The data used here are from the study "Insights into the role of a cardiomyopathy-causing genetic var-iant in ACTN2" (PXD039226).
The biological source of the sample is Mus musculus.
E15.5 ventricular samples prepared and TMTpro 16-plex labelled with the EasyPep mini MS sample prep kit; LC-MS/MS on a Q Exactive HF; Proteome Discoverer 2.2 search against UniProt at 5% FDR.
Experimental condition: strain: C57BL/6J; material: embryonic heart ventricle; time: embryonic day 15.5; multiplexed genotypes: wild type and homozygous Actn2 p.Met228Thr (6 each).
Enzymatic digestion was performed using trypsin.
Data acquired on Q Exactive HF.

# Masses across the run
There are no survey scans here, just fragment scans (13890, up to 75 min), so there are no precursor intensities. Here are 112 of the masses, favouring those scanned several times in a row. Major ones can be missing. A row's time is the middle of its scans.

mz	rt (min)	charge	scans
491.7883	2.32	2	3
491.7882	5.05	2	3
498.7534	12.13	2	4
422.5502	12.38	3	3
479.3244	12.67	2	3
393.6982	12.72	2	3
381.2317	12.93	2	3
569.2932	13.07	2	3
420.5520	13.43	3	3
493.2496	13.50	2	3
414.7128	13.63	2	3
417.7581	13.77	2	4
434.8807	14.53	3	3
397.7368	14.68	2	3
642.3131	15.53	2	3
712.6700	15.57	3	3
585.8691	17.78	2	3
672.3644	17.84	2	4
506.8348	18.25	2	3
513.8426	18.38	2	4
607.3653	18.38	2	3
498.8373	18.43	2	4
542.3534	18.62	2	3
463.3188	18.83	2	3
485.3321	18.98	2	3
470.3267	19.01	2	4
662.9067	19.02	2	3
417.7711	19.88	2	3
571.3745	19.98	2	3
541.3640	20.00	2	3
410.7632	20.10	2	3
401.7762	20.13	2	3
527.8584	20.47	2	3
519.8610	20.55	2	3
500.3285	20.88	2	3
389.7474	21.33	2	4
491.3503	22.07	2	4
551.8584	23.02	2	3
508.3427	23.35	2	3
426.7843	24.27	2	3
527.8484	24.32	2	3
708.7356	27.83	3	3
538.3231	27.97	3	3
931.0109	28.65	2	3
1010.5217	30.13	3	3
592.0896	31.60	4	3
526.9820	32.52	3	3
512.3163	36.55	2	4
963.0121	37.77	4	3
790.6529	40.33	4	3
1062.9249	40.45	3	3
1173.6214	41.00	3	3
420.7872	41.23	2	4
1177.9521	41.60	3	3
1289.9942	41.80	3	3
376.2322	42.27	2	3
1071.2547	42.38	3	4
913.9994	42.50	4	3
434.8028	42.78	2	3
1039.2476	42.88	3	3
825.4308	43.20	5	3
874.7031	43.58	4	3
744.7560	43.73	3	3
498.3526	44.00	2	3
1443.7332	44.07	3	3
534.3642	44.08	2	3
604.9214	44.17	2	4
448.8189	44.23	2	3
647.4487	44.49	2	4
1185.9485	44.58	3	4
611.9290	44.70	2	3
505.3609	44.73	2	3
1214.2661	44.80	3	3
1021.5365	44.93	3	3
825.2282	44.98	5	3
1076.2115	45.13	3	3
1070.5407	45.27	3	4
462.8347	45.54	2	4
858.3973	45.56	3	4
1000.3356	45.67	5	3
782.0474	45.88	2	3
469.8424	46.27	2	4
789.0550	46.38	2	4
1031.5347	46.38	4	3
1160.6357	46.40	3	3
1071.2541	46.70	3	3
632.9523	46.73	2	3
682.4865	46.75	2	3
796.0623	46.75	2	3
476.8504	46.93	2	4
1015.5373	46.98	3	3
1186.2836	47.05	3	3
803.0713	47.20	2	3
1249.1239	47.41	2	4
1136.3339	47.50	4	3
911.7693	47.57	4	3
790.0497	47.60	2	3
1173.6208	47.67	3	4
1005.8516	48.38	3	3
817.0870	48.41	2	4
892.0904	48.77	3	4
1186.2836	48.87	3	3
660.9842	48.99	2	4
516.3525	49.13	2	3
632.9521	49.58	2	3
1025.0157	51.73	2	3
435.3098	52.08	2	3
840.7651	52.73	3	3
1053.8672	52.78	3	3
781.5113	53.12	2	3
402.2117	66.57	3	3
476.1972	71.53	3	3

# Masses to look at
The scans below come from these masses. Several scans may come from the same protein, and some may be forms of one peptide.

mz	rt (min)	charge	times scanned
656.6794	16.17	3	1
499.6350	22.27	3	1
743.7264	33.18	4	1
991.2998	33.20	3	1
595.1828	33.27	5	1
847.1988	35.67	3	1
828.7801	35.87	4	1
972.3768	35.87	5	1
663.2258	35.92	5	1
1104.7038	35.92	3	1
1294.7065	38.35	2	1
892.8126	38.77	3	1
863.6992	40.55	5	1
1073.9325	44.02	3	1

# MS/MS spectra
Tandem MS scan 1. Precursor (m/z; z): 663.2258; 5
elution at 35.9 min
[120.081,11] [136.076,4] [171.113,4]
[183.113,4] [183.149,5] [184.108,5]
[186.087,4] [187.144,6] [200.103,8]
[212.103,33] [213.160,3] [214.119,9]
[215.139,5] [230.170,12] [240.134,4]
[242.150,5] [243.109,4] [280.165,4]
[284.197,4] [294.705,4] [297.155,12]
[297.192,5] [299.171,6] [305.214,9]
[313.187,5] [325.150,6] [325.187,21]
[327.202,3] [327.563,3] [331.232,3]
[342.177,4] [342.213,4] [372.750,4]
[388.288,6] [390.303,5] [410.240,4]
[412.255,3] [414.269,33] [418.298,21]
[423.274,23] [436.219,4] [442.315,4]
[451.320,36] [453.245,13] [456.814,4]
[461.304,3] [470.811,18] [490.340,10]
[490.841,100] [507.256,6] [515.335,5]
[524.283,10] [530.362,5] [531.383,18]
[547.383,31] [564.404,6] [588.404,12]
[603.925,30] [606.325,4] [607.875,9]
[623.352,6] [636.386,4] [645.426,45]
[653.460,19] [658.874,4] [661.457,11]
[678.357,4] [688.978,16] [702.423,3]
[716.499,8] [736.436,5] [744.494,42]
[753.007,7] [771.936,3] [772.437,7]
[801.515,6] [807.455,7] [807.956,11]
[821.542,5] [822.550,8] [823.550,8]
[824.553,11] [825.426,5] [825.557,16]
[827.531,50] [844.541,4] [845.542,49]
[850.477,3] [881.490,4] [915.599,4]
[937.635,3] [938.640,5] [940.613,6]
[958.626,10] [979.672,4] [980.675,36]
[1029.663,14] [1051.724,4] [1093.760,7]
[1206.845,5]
Labelled peaks:
451.320	y1
442.315	y2^2
980.675	y3
490.841	y3^2
327.563	y3^3
1093.760	y4
547.383	y4^2
1206.845	y5
603.925	y5^2
653.460	y6^2
688.978	y7^2
753.007	y8^2
418.298	b1
531.383	b2
588.404	b3
645.426	b4
744.494	b5
845.542	b6
958.626	b7
1029.663	b8
827.531	b6-H2O
940.613	b7-H2O
390.303	a1
716.499	a5
171.113	LG internal
184.108	PN-CO internal
186.087	QG internal
187.144	TI-CO internal
200.103	AQ internal
212.103	PN internal
213.160	VL internal
214.119	GGV internal
215.139	TI internal
242.150	IQ internal
243.109	QGG internal
284.197	AVL internal
299.171	QAV internal
313.187	IAQ internal
325.187	LPN internal
327.202	LGGV internal
342.177	QGGV internal
412.255	IQAV internal
453.245	PNIQ internal
524.283	PNIQA internal
530.362	PK[TMTpro] internal
623.352	PNIQAV internal
305.214	whole tag
Peptide: [TMTpro]-LLGGVTIAQGGVLPNIQAVLLPK[TMTpro]K[TMTpro] (almost certain)

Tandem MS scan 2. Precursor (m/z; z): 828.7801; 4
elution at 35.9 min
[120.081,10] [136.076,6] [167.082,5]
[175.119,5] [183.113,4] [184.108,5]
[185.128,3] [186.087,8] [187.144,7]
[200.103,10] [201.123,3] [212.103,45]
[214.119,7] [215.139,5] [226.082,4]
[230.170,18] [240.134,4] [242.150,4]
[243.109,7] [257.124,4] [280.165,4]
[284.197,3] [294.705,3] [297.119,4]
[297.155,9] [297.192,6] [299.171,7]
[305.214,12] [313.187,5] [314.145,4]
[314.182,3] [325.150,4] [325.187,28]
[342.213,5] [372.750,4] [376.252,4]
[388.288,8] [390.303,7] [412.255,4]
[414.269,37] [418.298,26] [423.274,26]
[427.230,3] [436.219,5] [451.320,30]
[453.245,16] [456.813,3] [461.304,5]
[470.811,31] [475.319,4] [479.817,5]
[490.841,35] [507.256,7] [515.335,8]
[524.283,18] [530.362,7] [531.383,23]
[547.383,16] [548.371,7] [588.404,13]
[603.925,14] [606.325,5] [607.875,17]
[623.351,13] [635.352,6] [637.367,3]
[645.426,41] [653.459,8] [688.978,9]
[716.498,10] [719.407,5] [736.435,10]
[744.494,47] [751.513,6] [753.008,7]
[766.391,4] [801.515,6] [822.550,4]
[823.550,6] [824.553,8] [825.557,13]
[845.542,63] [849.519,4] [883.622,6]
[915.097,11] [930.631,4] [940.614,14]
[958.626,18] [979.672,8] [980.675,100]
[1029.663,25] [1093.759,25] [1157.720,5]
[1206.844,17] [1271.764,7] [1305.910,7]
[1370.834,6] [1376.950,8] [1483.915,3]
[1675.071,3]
The same neutral mass as scan 1, at another charge and at about the same time. Shared peaks include scan 1's y3^2, y4, y4^2, y5, y5^2, y6^2, y7^2 and y8^2.
Labelled peaks:
451.320	y1
883.622	y2
980.675	y3
490.841	y3^2
1093.759	y4
547.383	y4^2
1206.844	y5
603.925	y5^2
1305.910	y6
653.459	y6^2
1376.950	y7
688.978	y7^2
753.008	y8^2
915.097	y11^2
418.298	b1
531.383	b2
588.404	b3
645.426	b4
744.494	b5
845.542	b6
958.626	b7
1029.663	b8
1157.720	b9
1271.764	b11
1370.834	b12
1483.915	b13
940.614	b7-H2O
390.303	a1
716.498	a5
930.631	a7
183.113	VT-H2O internal
184.108	PN-CO internal
185.128	IA internal
186.087	QG internal
187.144	TI-CO internal
200.103	AQ internal
201.123	VT internal
212.103	PN internal
214.119	GGV internal
215.139	TI internal
242.150	IQ internal
243.109	QGG internal
257.124	AQG internal
284.197	AVL internal
299.171	QAV internal
313.187	IAQ internal
314.145	AQGG internal
325.187	LPN internal
412.255	IQAV internal
427.230	NIQA internal
453.245	PNIQ internal
524.283	PNIQA internal
530.362	PK[TMTpro] internal
623.351	PNIQAV internal
305.214	whole tag
Peptide: [TMTpro]-LLGGVTIAQGGVLPNIQAVLLPK[TMTpro]K[TMTpro] (almost certain)

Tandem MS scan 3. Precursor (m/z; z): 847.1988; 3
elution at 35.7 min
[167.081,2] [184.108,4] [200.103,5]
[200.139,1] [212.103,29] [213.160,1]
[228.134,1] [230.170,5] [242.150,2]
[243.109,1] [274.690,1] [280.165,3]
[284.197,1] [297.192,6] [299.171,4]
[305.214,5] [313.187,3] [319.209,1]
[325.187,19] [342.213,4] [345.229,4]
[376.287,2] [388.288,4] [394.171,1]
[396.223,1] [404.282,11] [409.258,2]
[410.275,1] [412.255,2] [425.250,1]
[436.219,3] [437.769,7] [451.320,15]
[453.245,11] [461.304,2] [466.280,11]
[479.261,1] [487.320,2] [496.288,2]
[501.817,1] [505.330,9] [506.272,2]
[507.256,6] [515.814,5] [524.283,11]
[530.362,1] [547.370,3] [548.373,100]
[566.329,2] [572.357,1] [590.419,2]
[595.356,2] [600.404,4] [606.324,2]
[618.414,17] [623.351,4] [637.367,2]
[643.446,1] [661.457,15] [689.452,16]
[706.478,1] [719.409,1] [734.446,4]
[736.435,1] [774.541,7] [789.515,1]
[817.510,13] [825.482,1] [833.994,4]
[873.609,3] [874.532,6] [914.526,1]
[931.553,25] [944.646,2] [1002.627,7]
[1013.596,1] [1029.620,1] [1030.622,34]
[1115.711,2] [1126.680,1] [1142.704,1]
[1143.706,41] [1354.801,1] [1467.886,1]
Labelled peaks:
451.320	y1
548.373	y2
274.690	y2^2
661.457	y3
774.541	y4
873.609	y5
944.646	y6
404.282	b1
505.330	b2
618.414	b3
689.452	b4
817.510	b5
874.532	b6
931.553	b7
1030.622	b8
1143.706	b9
1354.801	b11
1467.886	b12
530.362	y2-H2O
643.446	y3-H2O
487.320	b2-H2O
600.404	b3-H2O
914.526	b7-NH3
1013.596	b8-NH3
1126.680	b9-NH3
376.287	a1
590.419	a3
789.515	a5
1002.627	a8
1115.711	a9
184.108	PN-CO internal
200.103	AQ internal
200.139	NI-CO internal
212.103	PN internal
213.160	VL internal
228.134	NI internal
242.150	IQ internal
243.109	QGG internal
284.197	AVL internal
299.171	QAV internal
313.187	IAQ internal
325.187	LPN internal
412.255	IQAV internal
453.245	PNIQ internal
524.283	PNIQA internal
623.351	PNIQAV internal
305.214	whole tag
Peptide: [TMTpro]-VTIAQGGVLPNIQAVLLPK[TMTpro] (almost certain)

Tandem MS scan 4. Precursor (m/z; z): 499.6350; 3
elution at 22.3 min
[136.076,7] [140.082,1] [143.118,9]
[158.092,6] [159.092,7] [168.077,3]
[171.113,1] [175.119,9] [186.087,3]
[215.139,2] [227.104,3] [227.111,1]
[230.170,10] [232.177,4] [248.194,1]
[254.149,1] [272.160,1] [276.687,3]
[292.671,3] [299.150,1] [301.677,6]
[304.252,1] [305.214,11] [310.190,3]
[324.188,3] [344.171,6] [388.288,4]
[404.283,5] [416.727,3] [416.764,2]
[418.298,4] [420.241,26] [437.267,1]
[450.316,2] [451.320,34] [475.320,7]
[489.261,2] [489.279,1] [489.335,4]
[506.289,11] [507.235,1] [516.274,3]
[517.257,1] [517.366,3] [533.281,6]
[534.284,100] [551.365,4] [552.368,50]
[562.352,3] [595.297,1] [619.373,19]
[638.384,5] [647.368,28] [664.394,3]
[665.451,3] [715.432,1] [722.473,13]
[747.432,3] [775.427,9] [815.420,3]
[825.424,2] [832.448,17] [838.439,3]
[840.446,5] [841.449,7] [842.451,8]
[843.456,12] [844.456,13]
Labelled peaks:
451.320	y1
552.368	y2
276.687	y2^2
665.451	y3
722.473	y4
420.241	b1
534.284	b2
647.368	b3
775.427	b4
832.448	b5
416.764	y5-H2O^2
516.274	b2-H2O
517.257	b2-NH3
815.420	b5-NH3
506.289	a2
619.373	a3
747.432	a4
143.118	GI-CO internal
158.092	QG-CO internal
171.113	GI internal
186.087	QG internal
215.139	IT internal
254.149	GIT-H2O internal
272.160	GIT internal
305.214	whole tag
Peptide: [TMTpro]-DNIQGITK[TMTpro] (highly likely); else [TMTpro]-GIQNDLTK[TMTpro] (less likely)
Another sequence also explains some of the peaks.

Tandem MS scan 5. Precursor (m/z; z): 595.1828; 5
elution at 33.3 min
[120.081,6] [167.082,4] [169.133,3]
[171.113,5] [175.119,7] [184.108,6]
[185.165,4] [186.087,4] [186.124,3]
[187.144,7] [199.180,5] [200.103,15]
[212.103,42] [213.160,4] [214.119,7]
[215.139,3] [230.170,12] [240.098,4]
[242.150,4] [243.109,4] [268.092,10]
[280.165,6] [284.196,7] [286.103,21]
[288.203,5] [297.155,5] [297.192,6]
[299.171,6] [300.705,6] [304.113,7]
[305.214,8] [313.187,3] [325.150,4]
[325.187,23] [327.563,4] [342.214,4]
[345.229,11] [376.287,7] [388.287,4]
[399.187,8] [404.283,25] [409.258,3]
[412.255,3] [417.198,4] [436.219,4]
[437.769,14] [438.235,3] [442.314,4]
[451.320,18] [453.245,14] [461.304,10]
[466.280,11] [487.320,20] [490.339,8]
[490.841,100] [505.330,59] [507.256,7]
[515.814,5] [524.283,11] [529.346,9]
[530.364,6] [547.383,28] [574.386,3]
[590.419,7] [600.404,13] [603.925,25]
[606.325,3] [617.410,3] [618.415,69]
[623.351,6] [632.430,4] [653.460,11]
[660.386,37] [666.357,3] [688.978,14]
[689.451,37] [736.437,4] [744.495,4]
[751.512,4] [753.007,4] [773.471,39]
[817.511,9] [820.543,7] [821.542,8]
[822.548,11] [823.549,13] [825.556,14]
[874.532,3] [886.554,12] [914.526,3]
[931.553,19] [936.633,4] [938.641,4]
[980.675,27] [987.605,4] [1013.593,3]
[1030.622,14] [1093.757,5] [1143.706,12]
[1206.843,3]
Against scan 2, the neutral mass is about 340.21 Da lighter. The peaks in common include scan 2's y3^2, y4, y4^2, y5, y5^2, y6^2, y7^2 and y8^2. Shifted by that mass: scan 2's b5 to 404.283 (b1 here), b6 to 505.330 (b2 here), b7 to 618.415 (b3 here), b8 to 689.451 (b4 here), b9 to 817.511 (b5 here).
Labelled peaks:
451.320	y1
442.314	y2^2
980.675	y3
490.841	y3^2
327.563	y3^3
1093.757	y4
547.383	y4^2
1206.843	y5
603.925	y5^2
653.460	y6^2
688.978	y7^2
753.007	y8^2
404.283	b1
505.330	b2
618.415	b3
689.451	b4
817.511	b5
874.532	b6
931.553	b7
1030.622	b8
1143.706	b9
744.495	y8-NH3^2
487.320	b2-H2O
600.404	b3-H2O
914.526	b7-NH3
1013.593	b8-NH3
376.287	a1
590.419	a3
171.113	AV internal
184.108	PN-CO internal
185.165	VL-CO internal
186.087	QG internal
187.144	TI-CO internal
200.103	AQ internal
212.103	PN internal
213.160	VL internal
214.119	GGV internal
215.139	TI internal
242.150	IQ internal
243.109	QGG internal
284.196	AVL internal
299.171	QAV internal
313.187	IAQ internal
325.187	LPN internal
412.255	IQAV internal
453.245	PNIQ internal
524.283	PNIQA internal
530.364	PK[TMTpro] internal
623.351	PNIQAV internal
305.214	whole tag
Peptide: [TMTpro]-VTIAQGGVLPNIQAVLLPK[TMTpro]K[TMTpro] (almost certain)

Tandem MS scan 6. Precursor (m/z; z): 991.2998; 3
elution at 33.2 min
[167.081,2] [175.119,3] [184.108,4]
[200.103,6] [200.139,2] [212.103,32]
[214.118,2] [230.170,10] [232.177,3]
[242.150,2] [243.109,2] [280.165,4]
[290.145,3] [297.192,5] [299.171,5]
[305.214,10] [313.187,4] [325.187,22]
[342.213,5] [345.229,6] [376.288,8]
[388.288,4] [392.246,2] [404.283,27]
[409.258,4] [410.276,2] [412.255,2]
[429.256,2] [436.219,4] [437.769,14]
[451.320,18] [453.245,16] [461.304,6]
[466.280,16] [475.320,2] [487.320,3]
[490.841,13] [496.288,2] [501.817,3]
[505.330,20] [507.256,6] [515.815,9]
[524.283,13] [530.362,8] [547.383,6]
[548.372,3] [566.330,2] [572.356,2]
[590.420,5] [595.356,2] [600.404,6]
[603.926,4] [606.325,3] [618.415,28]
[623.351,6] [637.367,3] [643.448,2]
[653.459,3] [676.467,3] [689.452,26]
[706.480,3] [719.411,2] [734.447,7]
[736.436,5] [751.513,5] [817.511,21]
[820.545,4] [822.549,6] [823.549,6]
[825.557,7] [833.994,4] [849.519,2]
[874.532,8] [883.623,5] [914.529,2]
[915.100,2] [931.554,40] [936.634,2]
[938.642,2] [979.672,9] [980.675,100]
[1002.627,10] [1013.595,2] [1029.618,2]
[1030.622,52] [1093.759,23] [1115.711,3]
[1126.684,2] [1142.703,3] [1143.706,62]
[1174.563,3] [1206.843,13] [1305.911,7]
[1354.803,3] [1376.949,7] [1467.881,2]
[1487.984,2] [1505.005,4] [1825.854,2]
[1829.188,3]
Same neutral mass as scan 5, at another charge and at about the same time. Recurring here: that scan's y1, y3, y3^2, y4, y4^2, y5, y5^2 and y6^2.
Labelled peaks:
451.320	y1
883.623	y2
980.675	y3
490.841	y3^2
1093.759	y4
547.383	y4^2
1206.843	y5
603.926	y5^2
1305.911	y6
653.459	y6^2
1376.949	y7
1505.005	y8
1829.188	y11
915.100	y11^2
404.283	b1
505.330	b2
618.415	b3
689.452	b4
817.511	b5
874.532	b6
931.554	b7
1030.622	b8
1143.706	b9
1354.803	b11
1467.881	b12
1487.984	y8-NH3
487.320	b2-H2O
600.404	b3-H2O
914.529	b7-NH3
1013.595	b8-NH3
1126.684	b9-NH3
376.288	a1
590.420	a3
1002.627	a8
1115.711	a9
184.108	PN-CO internal
200.103	AQ internal
212.103	PN internal
214.118	GGV internal
242.150	IQ internal
243.109	QGG internal
299.171	QAV internal
313.187	IAQ internal
325.187	LPN internal
412.255	IQAV internal
453.245	PNIQ internal
524.283	PNIQA internal
530.362	PK[TMTpro] internal
623.351	PNIQAV internal
643.448	LPK[TMTpro] internal
305.214	whole tag
Peptide: [TMTpro]-VTIAQGGVLPNIQAVLLPK[TMTpro]K[TMTpro] (almost certain)

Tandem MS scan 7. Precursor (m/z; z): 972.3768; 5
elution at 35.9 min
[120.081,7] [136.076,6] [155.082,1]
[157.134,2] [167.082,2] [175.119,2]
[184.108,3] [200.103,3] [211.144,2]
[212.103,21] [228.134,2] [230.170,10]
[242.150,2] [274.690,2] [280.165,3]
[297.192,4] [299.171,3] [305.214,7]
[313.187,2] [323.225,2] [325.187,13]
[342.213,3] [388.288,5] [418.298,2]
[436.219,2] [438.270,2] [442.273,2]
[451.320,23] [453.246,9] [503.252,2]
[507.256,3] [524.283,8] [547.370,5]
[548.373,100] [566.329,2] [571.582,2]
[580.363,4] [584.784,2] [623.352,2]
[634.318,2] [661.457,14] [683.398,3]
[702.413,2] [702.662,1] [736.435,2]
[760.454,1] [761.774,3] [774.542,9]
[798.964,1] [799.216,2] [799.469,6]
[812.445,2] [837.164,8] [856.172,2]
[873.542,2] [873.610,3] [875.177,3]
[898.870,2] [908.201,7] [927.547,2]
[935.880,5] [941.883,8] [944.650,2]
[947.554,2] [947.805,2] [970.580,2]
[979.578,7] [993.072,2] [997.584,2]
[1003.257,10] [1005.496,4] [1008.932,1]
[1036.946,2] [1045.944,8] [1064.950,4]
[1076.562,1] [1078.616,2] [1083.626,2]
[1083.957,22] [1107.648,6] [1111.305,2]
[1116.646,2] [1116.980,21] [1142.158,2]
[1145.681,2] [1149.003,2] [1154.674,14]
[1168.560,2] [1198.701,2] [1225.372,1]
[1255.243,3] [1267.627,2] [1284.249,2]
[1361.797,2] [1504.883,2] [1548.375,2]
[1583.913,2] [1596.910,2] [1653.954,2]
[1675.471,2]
Against scan 3, the neutral mass is about 2318.27 Da heavier. Recurring here: scan 3's y1, y2, y2^2, y3, y4, y5 and y6.
Labelled peaks:
451.320	y1
548.373	y2
274.690	y2^2
661.457	y3
774.542	y4
873.610	y5
944.650	y6
442.273	b1
342.213	b3^2
683.398	b9^2
812.445	b11^2
1142.158	b14^2
761.774	b14^3
1198.701	b15^2
799.469	b15^3
1255.243	b16^2
837.164	b16^3
856.172	b17^3
875.177	b18^3
1361.797	b19^2
908.201	b19^3
941.883	b20^3
979.578	b21^3
1003.257	b22^3
1045.944	b23^3
1596.910	b24^2
1064.950	b24^3
1083.957	b25^3
1116.980	b26^3
1154.674	b27^3
184.108	PN-CO internal
200.103	AQ internal
211.144	LP internal
212.103	PN internal
228.134	LN internal
242.150	LQ internal
299.171	QAV internal
313.187	QLA internal
325.187	LPN internal
438.270	LPNI internal
453.246	PNIQ internal
524.283	PNIQA internal
623.352	PNIQAV internal
305.214	whole tag
Peptide: [TMTpro]-HLQLAIRNDEELNK[TMTpro]LLGGVTIAQGGVLPNIQAVLLPK[TMTpro] (highly likely)

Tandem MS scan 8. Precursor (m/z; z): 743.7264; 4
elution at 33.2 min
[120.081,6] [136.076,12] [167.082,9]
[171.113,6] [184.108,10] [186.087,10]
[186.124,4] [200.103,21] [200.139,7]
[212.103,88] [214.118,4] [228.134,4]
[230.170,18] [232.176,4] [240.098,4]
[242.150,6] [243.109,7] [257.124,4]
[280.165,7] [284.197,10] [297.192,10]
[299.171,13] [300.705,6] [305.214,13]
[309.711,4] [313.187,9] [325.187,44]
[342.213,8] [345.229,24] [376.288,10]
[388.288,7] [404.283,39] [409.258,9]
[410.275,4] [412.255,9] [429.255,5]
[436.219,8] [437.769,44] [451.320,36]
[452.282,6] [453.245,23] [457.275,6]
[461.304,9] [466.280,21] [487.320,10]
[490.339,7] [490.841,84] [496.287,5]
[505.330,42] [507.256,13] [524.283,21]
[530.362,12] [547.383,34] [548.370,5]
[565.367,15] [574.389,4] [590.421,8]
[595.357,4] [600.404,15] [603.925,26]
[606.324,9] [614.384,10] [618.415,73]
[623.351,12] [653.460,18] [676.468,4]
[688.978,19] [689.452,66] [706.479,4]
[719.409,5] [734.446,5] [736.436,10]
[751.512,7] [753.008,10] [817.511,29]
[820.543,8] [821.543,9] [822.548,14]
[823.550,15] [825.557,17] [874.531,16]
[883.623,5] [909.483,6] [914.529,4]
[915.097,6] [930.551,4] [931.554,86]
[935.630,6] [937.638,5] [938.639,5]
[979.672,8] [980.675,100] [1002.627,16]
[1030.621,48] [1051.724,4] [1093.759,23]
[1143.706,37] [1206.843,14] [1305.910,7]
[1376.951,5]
Same neutral mass as scan 6, in a different charge state and at about the same time. Shared peaks include scan 6's y4, y4^2, y5, y5^2, y6, y6^2, y7 and y11^2.
Labelled peaks:
451.320	y1
883.623	y2
980.675	y3
490.841	y3^2
1093.759	y4
547.383	y4^2
1206.843	y5
603.925	y5^2
1305.910	y6
653.460	y6^2
1376.951	y7
688.978	y7^2
753.008	y8^2
915.097	y11^2
404.283	b1
505.330	b2
618.415	b3
689.452	b4
817.511	b5
874.531	b6
931.554	b7
1030.621	b8
1143.706	b9
487.320	b2-H2O
600.404	b3-H2O
914.529	b7-NH3
376.288	a1
590.421	a3
1002.627	a8
171.113	AV internal
184.108	PN-CO internal
186.087	QG internal
200.103	AQ internal
200.139	NI-CO internal
212.103	PN internal
214.118	GGV internal
228.134	NI internal
242.150	IQ internal
243.109	QGG internal
257.124	AQG internal
284.197	AVL internal
299.171	QAV internal
313.187	IAQ internal
325.187	LPN internal
412.255	IQAV internal
453.245	PNIQ internal
524.283	PNIQA internal
530.362	PK[TMTpro] internal
623.351	PNIQAV internal
305.214	whole tag
Peptide: [TMTpro]-VTIAQGGVLPNIQAVLLPK[TMTpro]K[TMTpro] (almost certain)

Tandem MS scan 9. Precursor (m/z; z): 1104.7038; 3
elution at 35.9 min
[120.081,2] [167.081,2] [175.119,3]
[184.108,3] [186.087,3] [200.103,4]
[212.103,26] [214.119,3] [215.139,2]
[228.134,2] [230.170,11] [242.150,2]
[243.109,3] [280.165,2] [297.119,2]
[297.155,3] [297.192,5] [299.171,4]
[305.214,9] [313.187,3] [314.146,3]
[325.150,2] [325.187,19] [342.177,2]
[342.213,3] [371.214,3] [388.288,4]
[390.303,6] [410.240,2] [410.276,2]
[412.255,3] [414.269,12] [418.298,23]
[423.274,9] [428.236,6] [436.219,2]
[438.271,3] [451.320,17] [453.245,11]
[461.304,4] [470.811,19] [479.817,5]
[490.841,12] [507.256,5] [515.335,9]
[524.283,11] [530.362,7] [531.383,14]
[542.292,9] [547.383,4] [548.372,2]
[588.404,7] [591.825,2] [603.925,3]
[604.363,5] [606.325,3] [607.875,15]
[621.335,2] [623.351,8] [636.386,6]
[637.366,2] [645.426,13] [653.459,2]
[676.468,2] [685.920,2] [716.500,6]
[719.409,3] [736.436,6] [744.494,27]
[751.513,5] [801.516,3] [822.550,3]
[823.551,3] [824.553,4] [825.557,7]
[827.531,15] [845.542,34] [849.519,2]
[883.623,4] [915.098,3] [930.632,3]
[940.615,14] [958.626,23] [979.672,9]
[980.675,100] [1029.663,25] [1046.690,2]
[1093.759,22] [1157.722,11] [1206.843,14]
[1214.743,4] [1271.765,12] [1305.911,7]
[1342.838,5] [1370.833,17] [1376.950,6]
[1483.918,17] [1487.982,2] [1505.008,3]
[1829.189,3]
Same neutral mass as scan 2, at another charge and at about the same time. Recurring here: that scan's y4, y4^2, y5, y5^2, y6, y6^2, y7 and y11^2.
Labelled peaks:
451.320	y1
883.623	y2
980.675	y3
490.841	y3^2
1093.759	y4
547.383	y4^2
1206.843	y5
603.925	y5^2
1305.911	y6
653.459	y6^2
1376.950	y7
1505.008	y8
1829.189	y11
915.098	y11^2
418.298	b1
531.383	b2
588.404	b3
645.426	b4
744.494	b5
845.542	b6
958.626	b7
1029.663	b8
1157.722	b9
1214.743	b10
1271.765	b11
1370.833	b12
1483.918	b13
1487.982	y8-NH3
827.531	b6-H2O
940.615	b7-H2O
390.303	a1
716.500	a5
930.632	a7
1342.838	a12
184.108	PN-CO internal
186.087	QG internal
200.103	AQ internal
212.103	PN internal
214.119	GGV internal
215.139	TI internal
228.134	NI internal
242.150	IQ internal
243.109	QGG internal
299.171	QAV internal
313.187	IAQ internal
314.146	AQGG internal
325.187	LPN internal
342.177	QGGV internal
412.255	IQAV internal
438.271	LPNI internal
453.245	PNIQ internal
524.283	PNIQA internal
530.362	PK[TMTpro] internal
623.351	PNIQAV internal
305.214	whole tag
Peptide: [TMTpro]-LLGGVTIAQGGVLPNIQAVLLPK[TMTpro]K[TMTpro] (almost certain)

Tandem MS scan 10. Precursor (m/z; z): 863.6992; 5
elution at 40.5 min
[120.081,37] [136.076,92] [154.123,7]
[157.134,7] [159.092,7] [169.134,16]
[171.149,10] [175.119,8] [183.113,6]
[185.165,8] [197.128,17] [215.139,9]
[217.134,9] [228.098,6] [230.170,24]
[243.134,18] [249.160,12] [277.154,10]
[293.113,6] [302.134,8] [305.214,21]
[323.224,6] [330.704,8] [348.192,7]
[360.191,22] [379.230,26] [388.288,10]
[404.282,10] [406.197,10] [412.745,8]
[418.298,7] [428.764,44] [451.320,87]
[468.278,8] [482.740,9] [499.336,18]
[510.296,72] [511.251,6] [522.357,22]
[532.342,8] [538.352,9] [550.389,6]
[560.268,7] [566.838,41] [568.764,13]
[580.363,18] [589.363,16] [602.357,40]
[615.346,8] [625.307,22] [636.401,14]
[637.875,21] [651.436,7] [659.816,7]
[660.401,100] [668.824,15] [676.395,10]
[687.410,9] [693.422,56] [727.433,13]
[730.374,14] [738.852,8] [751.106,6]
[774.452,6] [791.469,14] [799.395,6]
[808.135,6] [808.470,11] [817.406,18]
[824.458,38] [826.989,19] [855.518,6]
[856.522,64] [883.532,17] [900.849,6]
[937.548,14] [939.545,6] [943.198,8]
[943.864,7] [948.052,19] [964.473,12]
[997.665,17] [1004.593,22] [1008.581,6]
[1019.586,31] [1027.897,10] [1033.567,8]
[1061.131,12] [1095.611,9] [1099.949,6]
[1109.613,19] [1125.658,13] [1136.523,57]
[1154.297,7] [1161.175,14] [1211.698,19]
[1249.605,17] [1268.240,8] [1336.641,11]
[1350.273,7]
Labelled peaks:
451.320	y1
997.665	y3
499.336	y3^2
791.469	y9^2
826.989	y10^2
883.532	y11^2
948.052	y12^2
1004.593	y13^2
1061.131	y14^2
1125.658	y15^2
1161.175	y16^2
774.452	y16^3
1211.698	y17^2
808.135	y17^3
1268.240	y18^2
943.198	y20^3
404.282	b1
532.342	b3
589.363	b4
660.401	b5
856.522	b7
1019.586	b8
939.545	y12-NH3^2
302.134	TAE internal
348.192	YLA internal
360.191	PVY internal
406.197	LEY internal
615.346	PVYLAA internal
136.076	imm Y
305.214	whole tag
808.470	y17^3 M+1
Peptide: [TMTpro]-VGAGAPVYLAAVLEYLTAEILELAGNAARDNK[TMTpro]K[TMTpro] as its M+1 isotope (almost certain)

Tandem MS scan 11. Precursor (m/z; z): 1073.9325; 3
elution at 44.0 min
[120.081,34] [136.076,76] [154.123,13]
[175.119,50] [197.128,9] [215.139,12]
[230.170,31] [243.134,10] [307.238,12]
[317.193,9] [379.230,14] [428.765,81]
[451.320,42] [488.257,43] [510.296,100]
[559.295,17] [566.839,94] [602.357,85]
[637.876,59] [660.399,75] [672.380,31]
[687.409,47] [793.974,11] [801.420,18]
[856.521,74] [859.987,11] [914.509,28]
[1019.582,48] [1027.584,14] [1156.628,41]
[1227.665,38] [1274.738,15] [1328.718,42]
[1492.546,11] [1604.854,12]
Labelled peaks:
175.119	y1
317.193	y3
488.257	y5
559.295	y6
672.380	y7
801.420	y8
914.509	y9
1027.584	y10
1156.628	y11
1227.665	y12
1328.718	y13
1604.854	y15
660.399	b5
856.521	b7
1019.582	b8
1274.738	b11
197.128	PV internal
215.139	LT internal
243.134	LE internal
136.076	imm Y
Peptide: [TMTpro]-VGAGAPVYLAAVLEYLTAEILELAGNAAR (almost certain)

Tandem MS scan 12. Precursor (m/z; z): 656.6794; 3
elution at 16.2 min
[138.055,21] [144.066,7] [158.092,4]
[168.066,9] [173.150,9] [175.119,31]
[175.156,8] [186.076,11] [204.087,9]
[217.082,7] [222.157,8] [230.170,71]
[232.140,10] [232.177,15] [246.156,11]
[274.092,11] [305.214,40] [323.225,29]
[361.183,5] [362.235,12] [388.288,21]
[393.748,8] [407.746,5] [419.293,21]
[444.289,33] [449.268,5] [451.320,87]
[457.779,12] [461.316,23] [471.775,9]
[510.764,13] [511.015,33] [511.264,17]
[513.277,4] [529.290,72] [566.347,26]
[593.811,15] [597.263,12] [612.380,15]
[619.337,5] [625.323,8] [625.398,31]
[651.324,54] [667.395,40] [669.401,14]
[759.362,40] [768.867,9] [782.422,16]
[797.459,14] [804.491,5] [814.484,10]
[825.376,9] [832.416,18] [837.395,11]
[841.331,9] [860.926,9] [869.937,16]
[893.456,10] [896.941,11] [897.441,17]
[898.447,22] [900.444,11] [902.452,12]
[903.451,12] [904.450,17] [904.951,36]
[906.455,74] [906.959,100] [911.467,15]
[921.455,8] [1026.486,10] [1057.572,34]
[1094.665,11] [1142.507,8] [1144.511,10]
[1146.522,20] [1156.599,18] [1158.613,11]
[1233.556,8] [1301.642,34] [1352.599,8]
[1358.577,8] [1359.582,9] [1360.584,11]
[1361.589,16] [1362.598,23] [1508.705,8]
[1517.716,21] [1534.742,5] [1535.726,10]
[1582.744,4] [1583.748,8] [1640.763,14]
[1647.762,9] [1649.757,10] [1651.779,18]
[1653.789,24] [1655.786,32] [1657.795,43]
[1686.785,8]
Labelled peaks:
451.320	y1
566.347	y2
667.395	y3
782.422	y4
911.467	y5
1026.486	y6
461.316	b1
814.484	b5
407.746	b5^2
471.775	b6^2
1057.572	b7
529.290	b7^2
593.811	b8^2
1301.642	b9
651.324	b9^2
1517.716	b11
759.362	b11^2
893.456	y5-H2O
612.380	b3-NH3
669.401	b4-NH3
797.459	b5-NH3
597.263	PAGQQD internal
305.214	whole tag
Peptide: [TMTpro]-RPAGQQDEDTDK[TMTpro] (almost certain)

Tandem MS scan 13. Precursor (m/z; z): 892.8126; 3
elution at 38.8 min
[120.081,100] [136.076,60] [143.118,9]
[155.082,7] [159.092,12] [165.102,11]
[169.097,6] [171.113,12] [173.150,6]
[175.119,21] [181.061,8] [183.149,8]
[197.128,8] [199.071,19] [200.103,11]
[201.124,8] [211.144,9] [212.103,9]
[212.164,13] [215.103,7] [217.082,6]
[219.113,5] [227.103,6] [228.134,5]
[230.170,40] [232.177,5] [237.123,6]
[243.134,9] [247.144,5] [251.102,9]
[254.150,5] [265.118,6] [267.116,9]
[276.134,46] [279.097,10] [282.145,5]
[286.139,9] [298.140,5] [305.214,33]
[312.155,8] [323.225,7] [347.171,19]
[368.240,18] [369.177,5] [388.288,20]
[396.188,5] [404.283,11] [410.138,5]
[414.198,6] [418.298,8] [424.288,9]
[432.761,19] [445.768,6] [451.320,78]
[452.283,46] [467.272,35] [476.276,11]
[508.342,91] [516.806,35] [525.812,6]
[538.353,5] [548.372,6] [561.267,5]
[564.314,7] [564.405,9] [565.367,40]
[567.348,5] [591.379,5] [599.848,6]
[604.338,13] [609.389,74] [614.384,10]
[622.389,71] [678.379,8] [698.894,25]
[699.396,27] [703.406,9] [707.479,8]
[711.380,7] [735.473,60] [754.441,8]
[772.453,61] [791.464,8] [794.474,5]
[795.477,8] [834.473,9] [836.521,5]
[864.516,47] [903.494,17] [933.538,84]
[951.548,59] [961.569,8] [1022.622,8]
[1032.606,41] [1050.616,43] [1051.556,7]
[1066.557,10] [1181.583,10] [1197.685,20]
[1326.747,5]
Labelled peaks:
451.320	y1
508.342	y2
609.389	y3
772.453	y4
903.494	y5
1066.557	y6
1181.583	y7
452.283	b1
565.367	b2
622.389	b3
735.473	b4
864.516	b5
951.548	b6
1050.616	b7
1197.685	b8
591.379	y3-H2O
754.441	y4-H2O
933.538	b6-H2O
1032.606	b7-H2O
424.288	a1
707.479	a4
836.521	a5
1022.622	a7
143.118	IG-CO internal
171.113	IG internal
199.071	ES-H2O internal
200.103	QA internal
215.103	VD internal
217.082	ES internal
237.123	YT-CO internal
243.134	LE internal
247.144	VF internal
251.102	DY-CO internal
265.118	YT internal
276.134	FQ internal
279.097	DY internal
286.139	AVD internal
347.171	FQA internal
410.138	DYM internal
414.198	QAVD internal
120.081	imm F
136.076	imm Y
305.214	whole tag
Peptide: [TMTpro]-FIGLESVFQAVDYMYTGK[TMTpro] (almost certain)

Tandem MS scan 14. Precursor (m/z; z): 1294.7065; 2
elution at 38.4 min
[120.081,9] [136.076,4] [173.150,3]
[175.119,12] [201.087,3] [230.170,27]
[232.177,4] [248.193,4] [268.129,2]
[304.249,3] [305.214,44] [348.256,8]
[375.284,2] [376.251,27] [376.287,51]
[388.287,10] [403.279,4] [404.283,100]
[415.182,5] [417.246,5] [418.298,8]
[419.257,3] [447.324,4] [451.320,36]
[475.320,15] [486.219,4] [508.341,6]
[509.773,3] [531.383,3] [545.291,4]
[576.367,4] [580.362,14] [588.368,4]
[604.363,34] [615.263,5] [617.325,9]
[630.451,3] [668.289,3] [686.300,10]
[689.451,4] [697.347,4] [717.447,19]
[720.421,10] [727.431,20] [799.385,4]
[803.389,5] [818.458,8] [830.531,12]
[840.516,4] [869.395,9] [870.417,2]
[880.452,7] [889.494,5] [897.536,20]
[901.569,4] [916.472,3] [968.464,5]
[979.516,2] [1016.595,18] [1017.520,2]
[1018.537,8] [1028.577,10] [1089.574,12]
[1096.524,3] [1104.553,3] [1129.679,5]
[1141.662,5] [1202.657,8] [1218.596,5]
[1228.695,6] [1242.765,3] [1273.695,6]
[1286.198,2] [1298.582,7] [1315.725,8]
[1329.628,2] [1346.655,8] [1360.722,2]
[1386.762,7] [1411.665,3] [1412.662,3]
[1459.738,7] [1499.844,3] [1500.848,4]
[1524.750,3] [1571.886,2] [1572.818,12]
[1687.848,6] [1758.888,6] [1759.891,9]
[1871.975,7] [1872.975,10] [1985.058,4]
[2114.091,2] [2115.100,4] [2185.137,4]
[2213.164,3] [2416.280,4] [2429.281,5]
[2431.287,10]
Labelled peaks:
175.119	y1
417.246	y3
617.325	y5
803.389	y7
916.472	y8
1017.520	y9
1104.553	y10
1218.596	y11
1346.655	y12
1459.738	y13
1572.818	y14
1687.848	y15
1758.888	y16
1871.975	y17
1985.058	y18
2114.091	y19
2213.164	y20
376.251	b1
475.320	b2
604.363	b3
717.447	b4
830.531	b5
901.569	b6
1016.595	b7
1129.679	b8
1242.765	b9
1571.886	b12
1329.628	y12-NH3
348.256	a1
447.324	a2
576.367	a3
689.451	a4
1286.198	precursor-NH3^2
305.214	whole tag
1759.891	y16 M+1
1872.975	y17 M+1
2115.100	y19 M+1
Peptide: [TMTpro]-AVEILADIIQNSTLGEAEIER (almost certain)

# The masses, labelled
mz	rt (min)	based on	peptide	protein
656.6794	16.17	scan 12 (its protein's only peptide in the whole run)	[TMTpro]-RPAGQQDEDTDK[TMTpro]	Tcirg1 (rests on one peptide)
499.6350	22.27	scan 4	[TMTpro]-DNIQGITK[TMTpro]	H4c1
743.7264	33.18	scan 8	[TMTpro]-VTIAQGGVLPNIQAVLLPK[TMTpro]K[TMTpro]	H2ax (or a close relative)
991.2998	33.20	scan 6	[TMTpro]-VTIAQGGVLPNIQAVLLPK[TMTpro]K[TMTpro]	H2ax (or a close relative)
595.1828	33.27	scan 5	[TMTpro]-VTIAQGGVLPNIQAVLLPK[TMTpro]K[TMTpro]	H2ax (or a close relative)
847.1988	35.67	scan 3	[TMTpro]-VTIAQGGVLPNIQAVLLPK[TMTpro]	H2ax (or a close relative)
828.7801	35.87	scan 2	[TMTpro]-LLGGVTIAQGGVLPNIQAVLLPK[TMTpro]K[TMTpro]	H2ax (or a close relative)
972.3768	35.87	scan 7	[TMTpro]-HLQLAIRNDEELNK[TMTpro]LLGGVTIAQGGVLPNIQAVLLPK[TMTpro]	H2ax
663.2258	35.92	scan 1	[TMTpro]-LLGGVTIAQGGVLPNIQAVLLPK[TMTpro]K[TMTpro]	H2ax (or a close relative)
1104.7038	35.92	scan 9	[TMTpro]-LLGGVTIAQGGVLPNIQAVLLPK[TMTpro]K[TMTpro]	H2ax (or a close relative)
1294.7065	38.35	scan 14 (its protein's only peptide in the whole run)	[TMTpro]-AVEILADIIQNSTLGEAEIER	Pmpcb (rests on one peptide)
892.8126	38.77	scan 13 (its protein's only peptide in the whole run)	[TMTpro]-FIGLESVFQAVDYMYTGK[TMTpro]	Ptgr3 (rests on one peptide)
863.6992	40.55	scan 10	[TMTpro]-VGAGAPVYLAAVLEYLTAEILELAGNAARDNK[TMTpro]K[TMTpro] as its M+1 isotope	H2ax (or a close relative)
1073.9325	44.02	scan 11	[TMTpro]-VGAGAPVYLAAVLEYLTAEILELAGNAAR	H2ax (or a close relative)

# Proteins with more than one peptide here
- Scans 1, 2, 3, 5, 6, 7, 8, 9, 10 and 11: 6 peptides of Histone H2AX (H2ax, P27661). These scans cover residues 44-76 and 83-120 of its 143 residues. 5 of the peptides could also come from a close relative.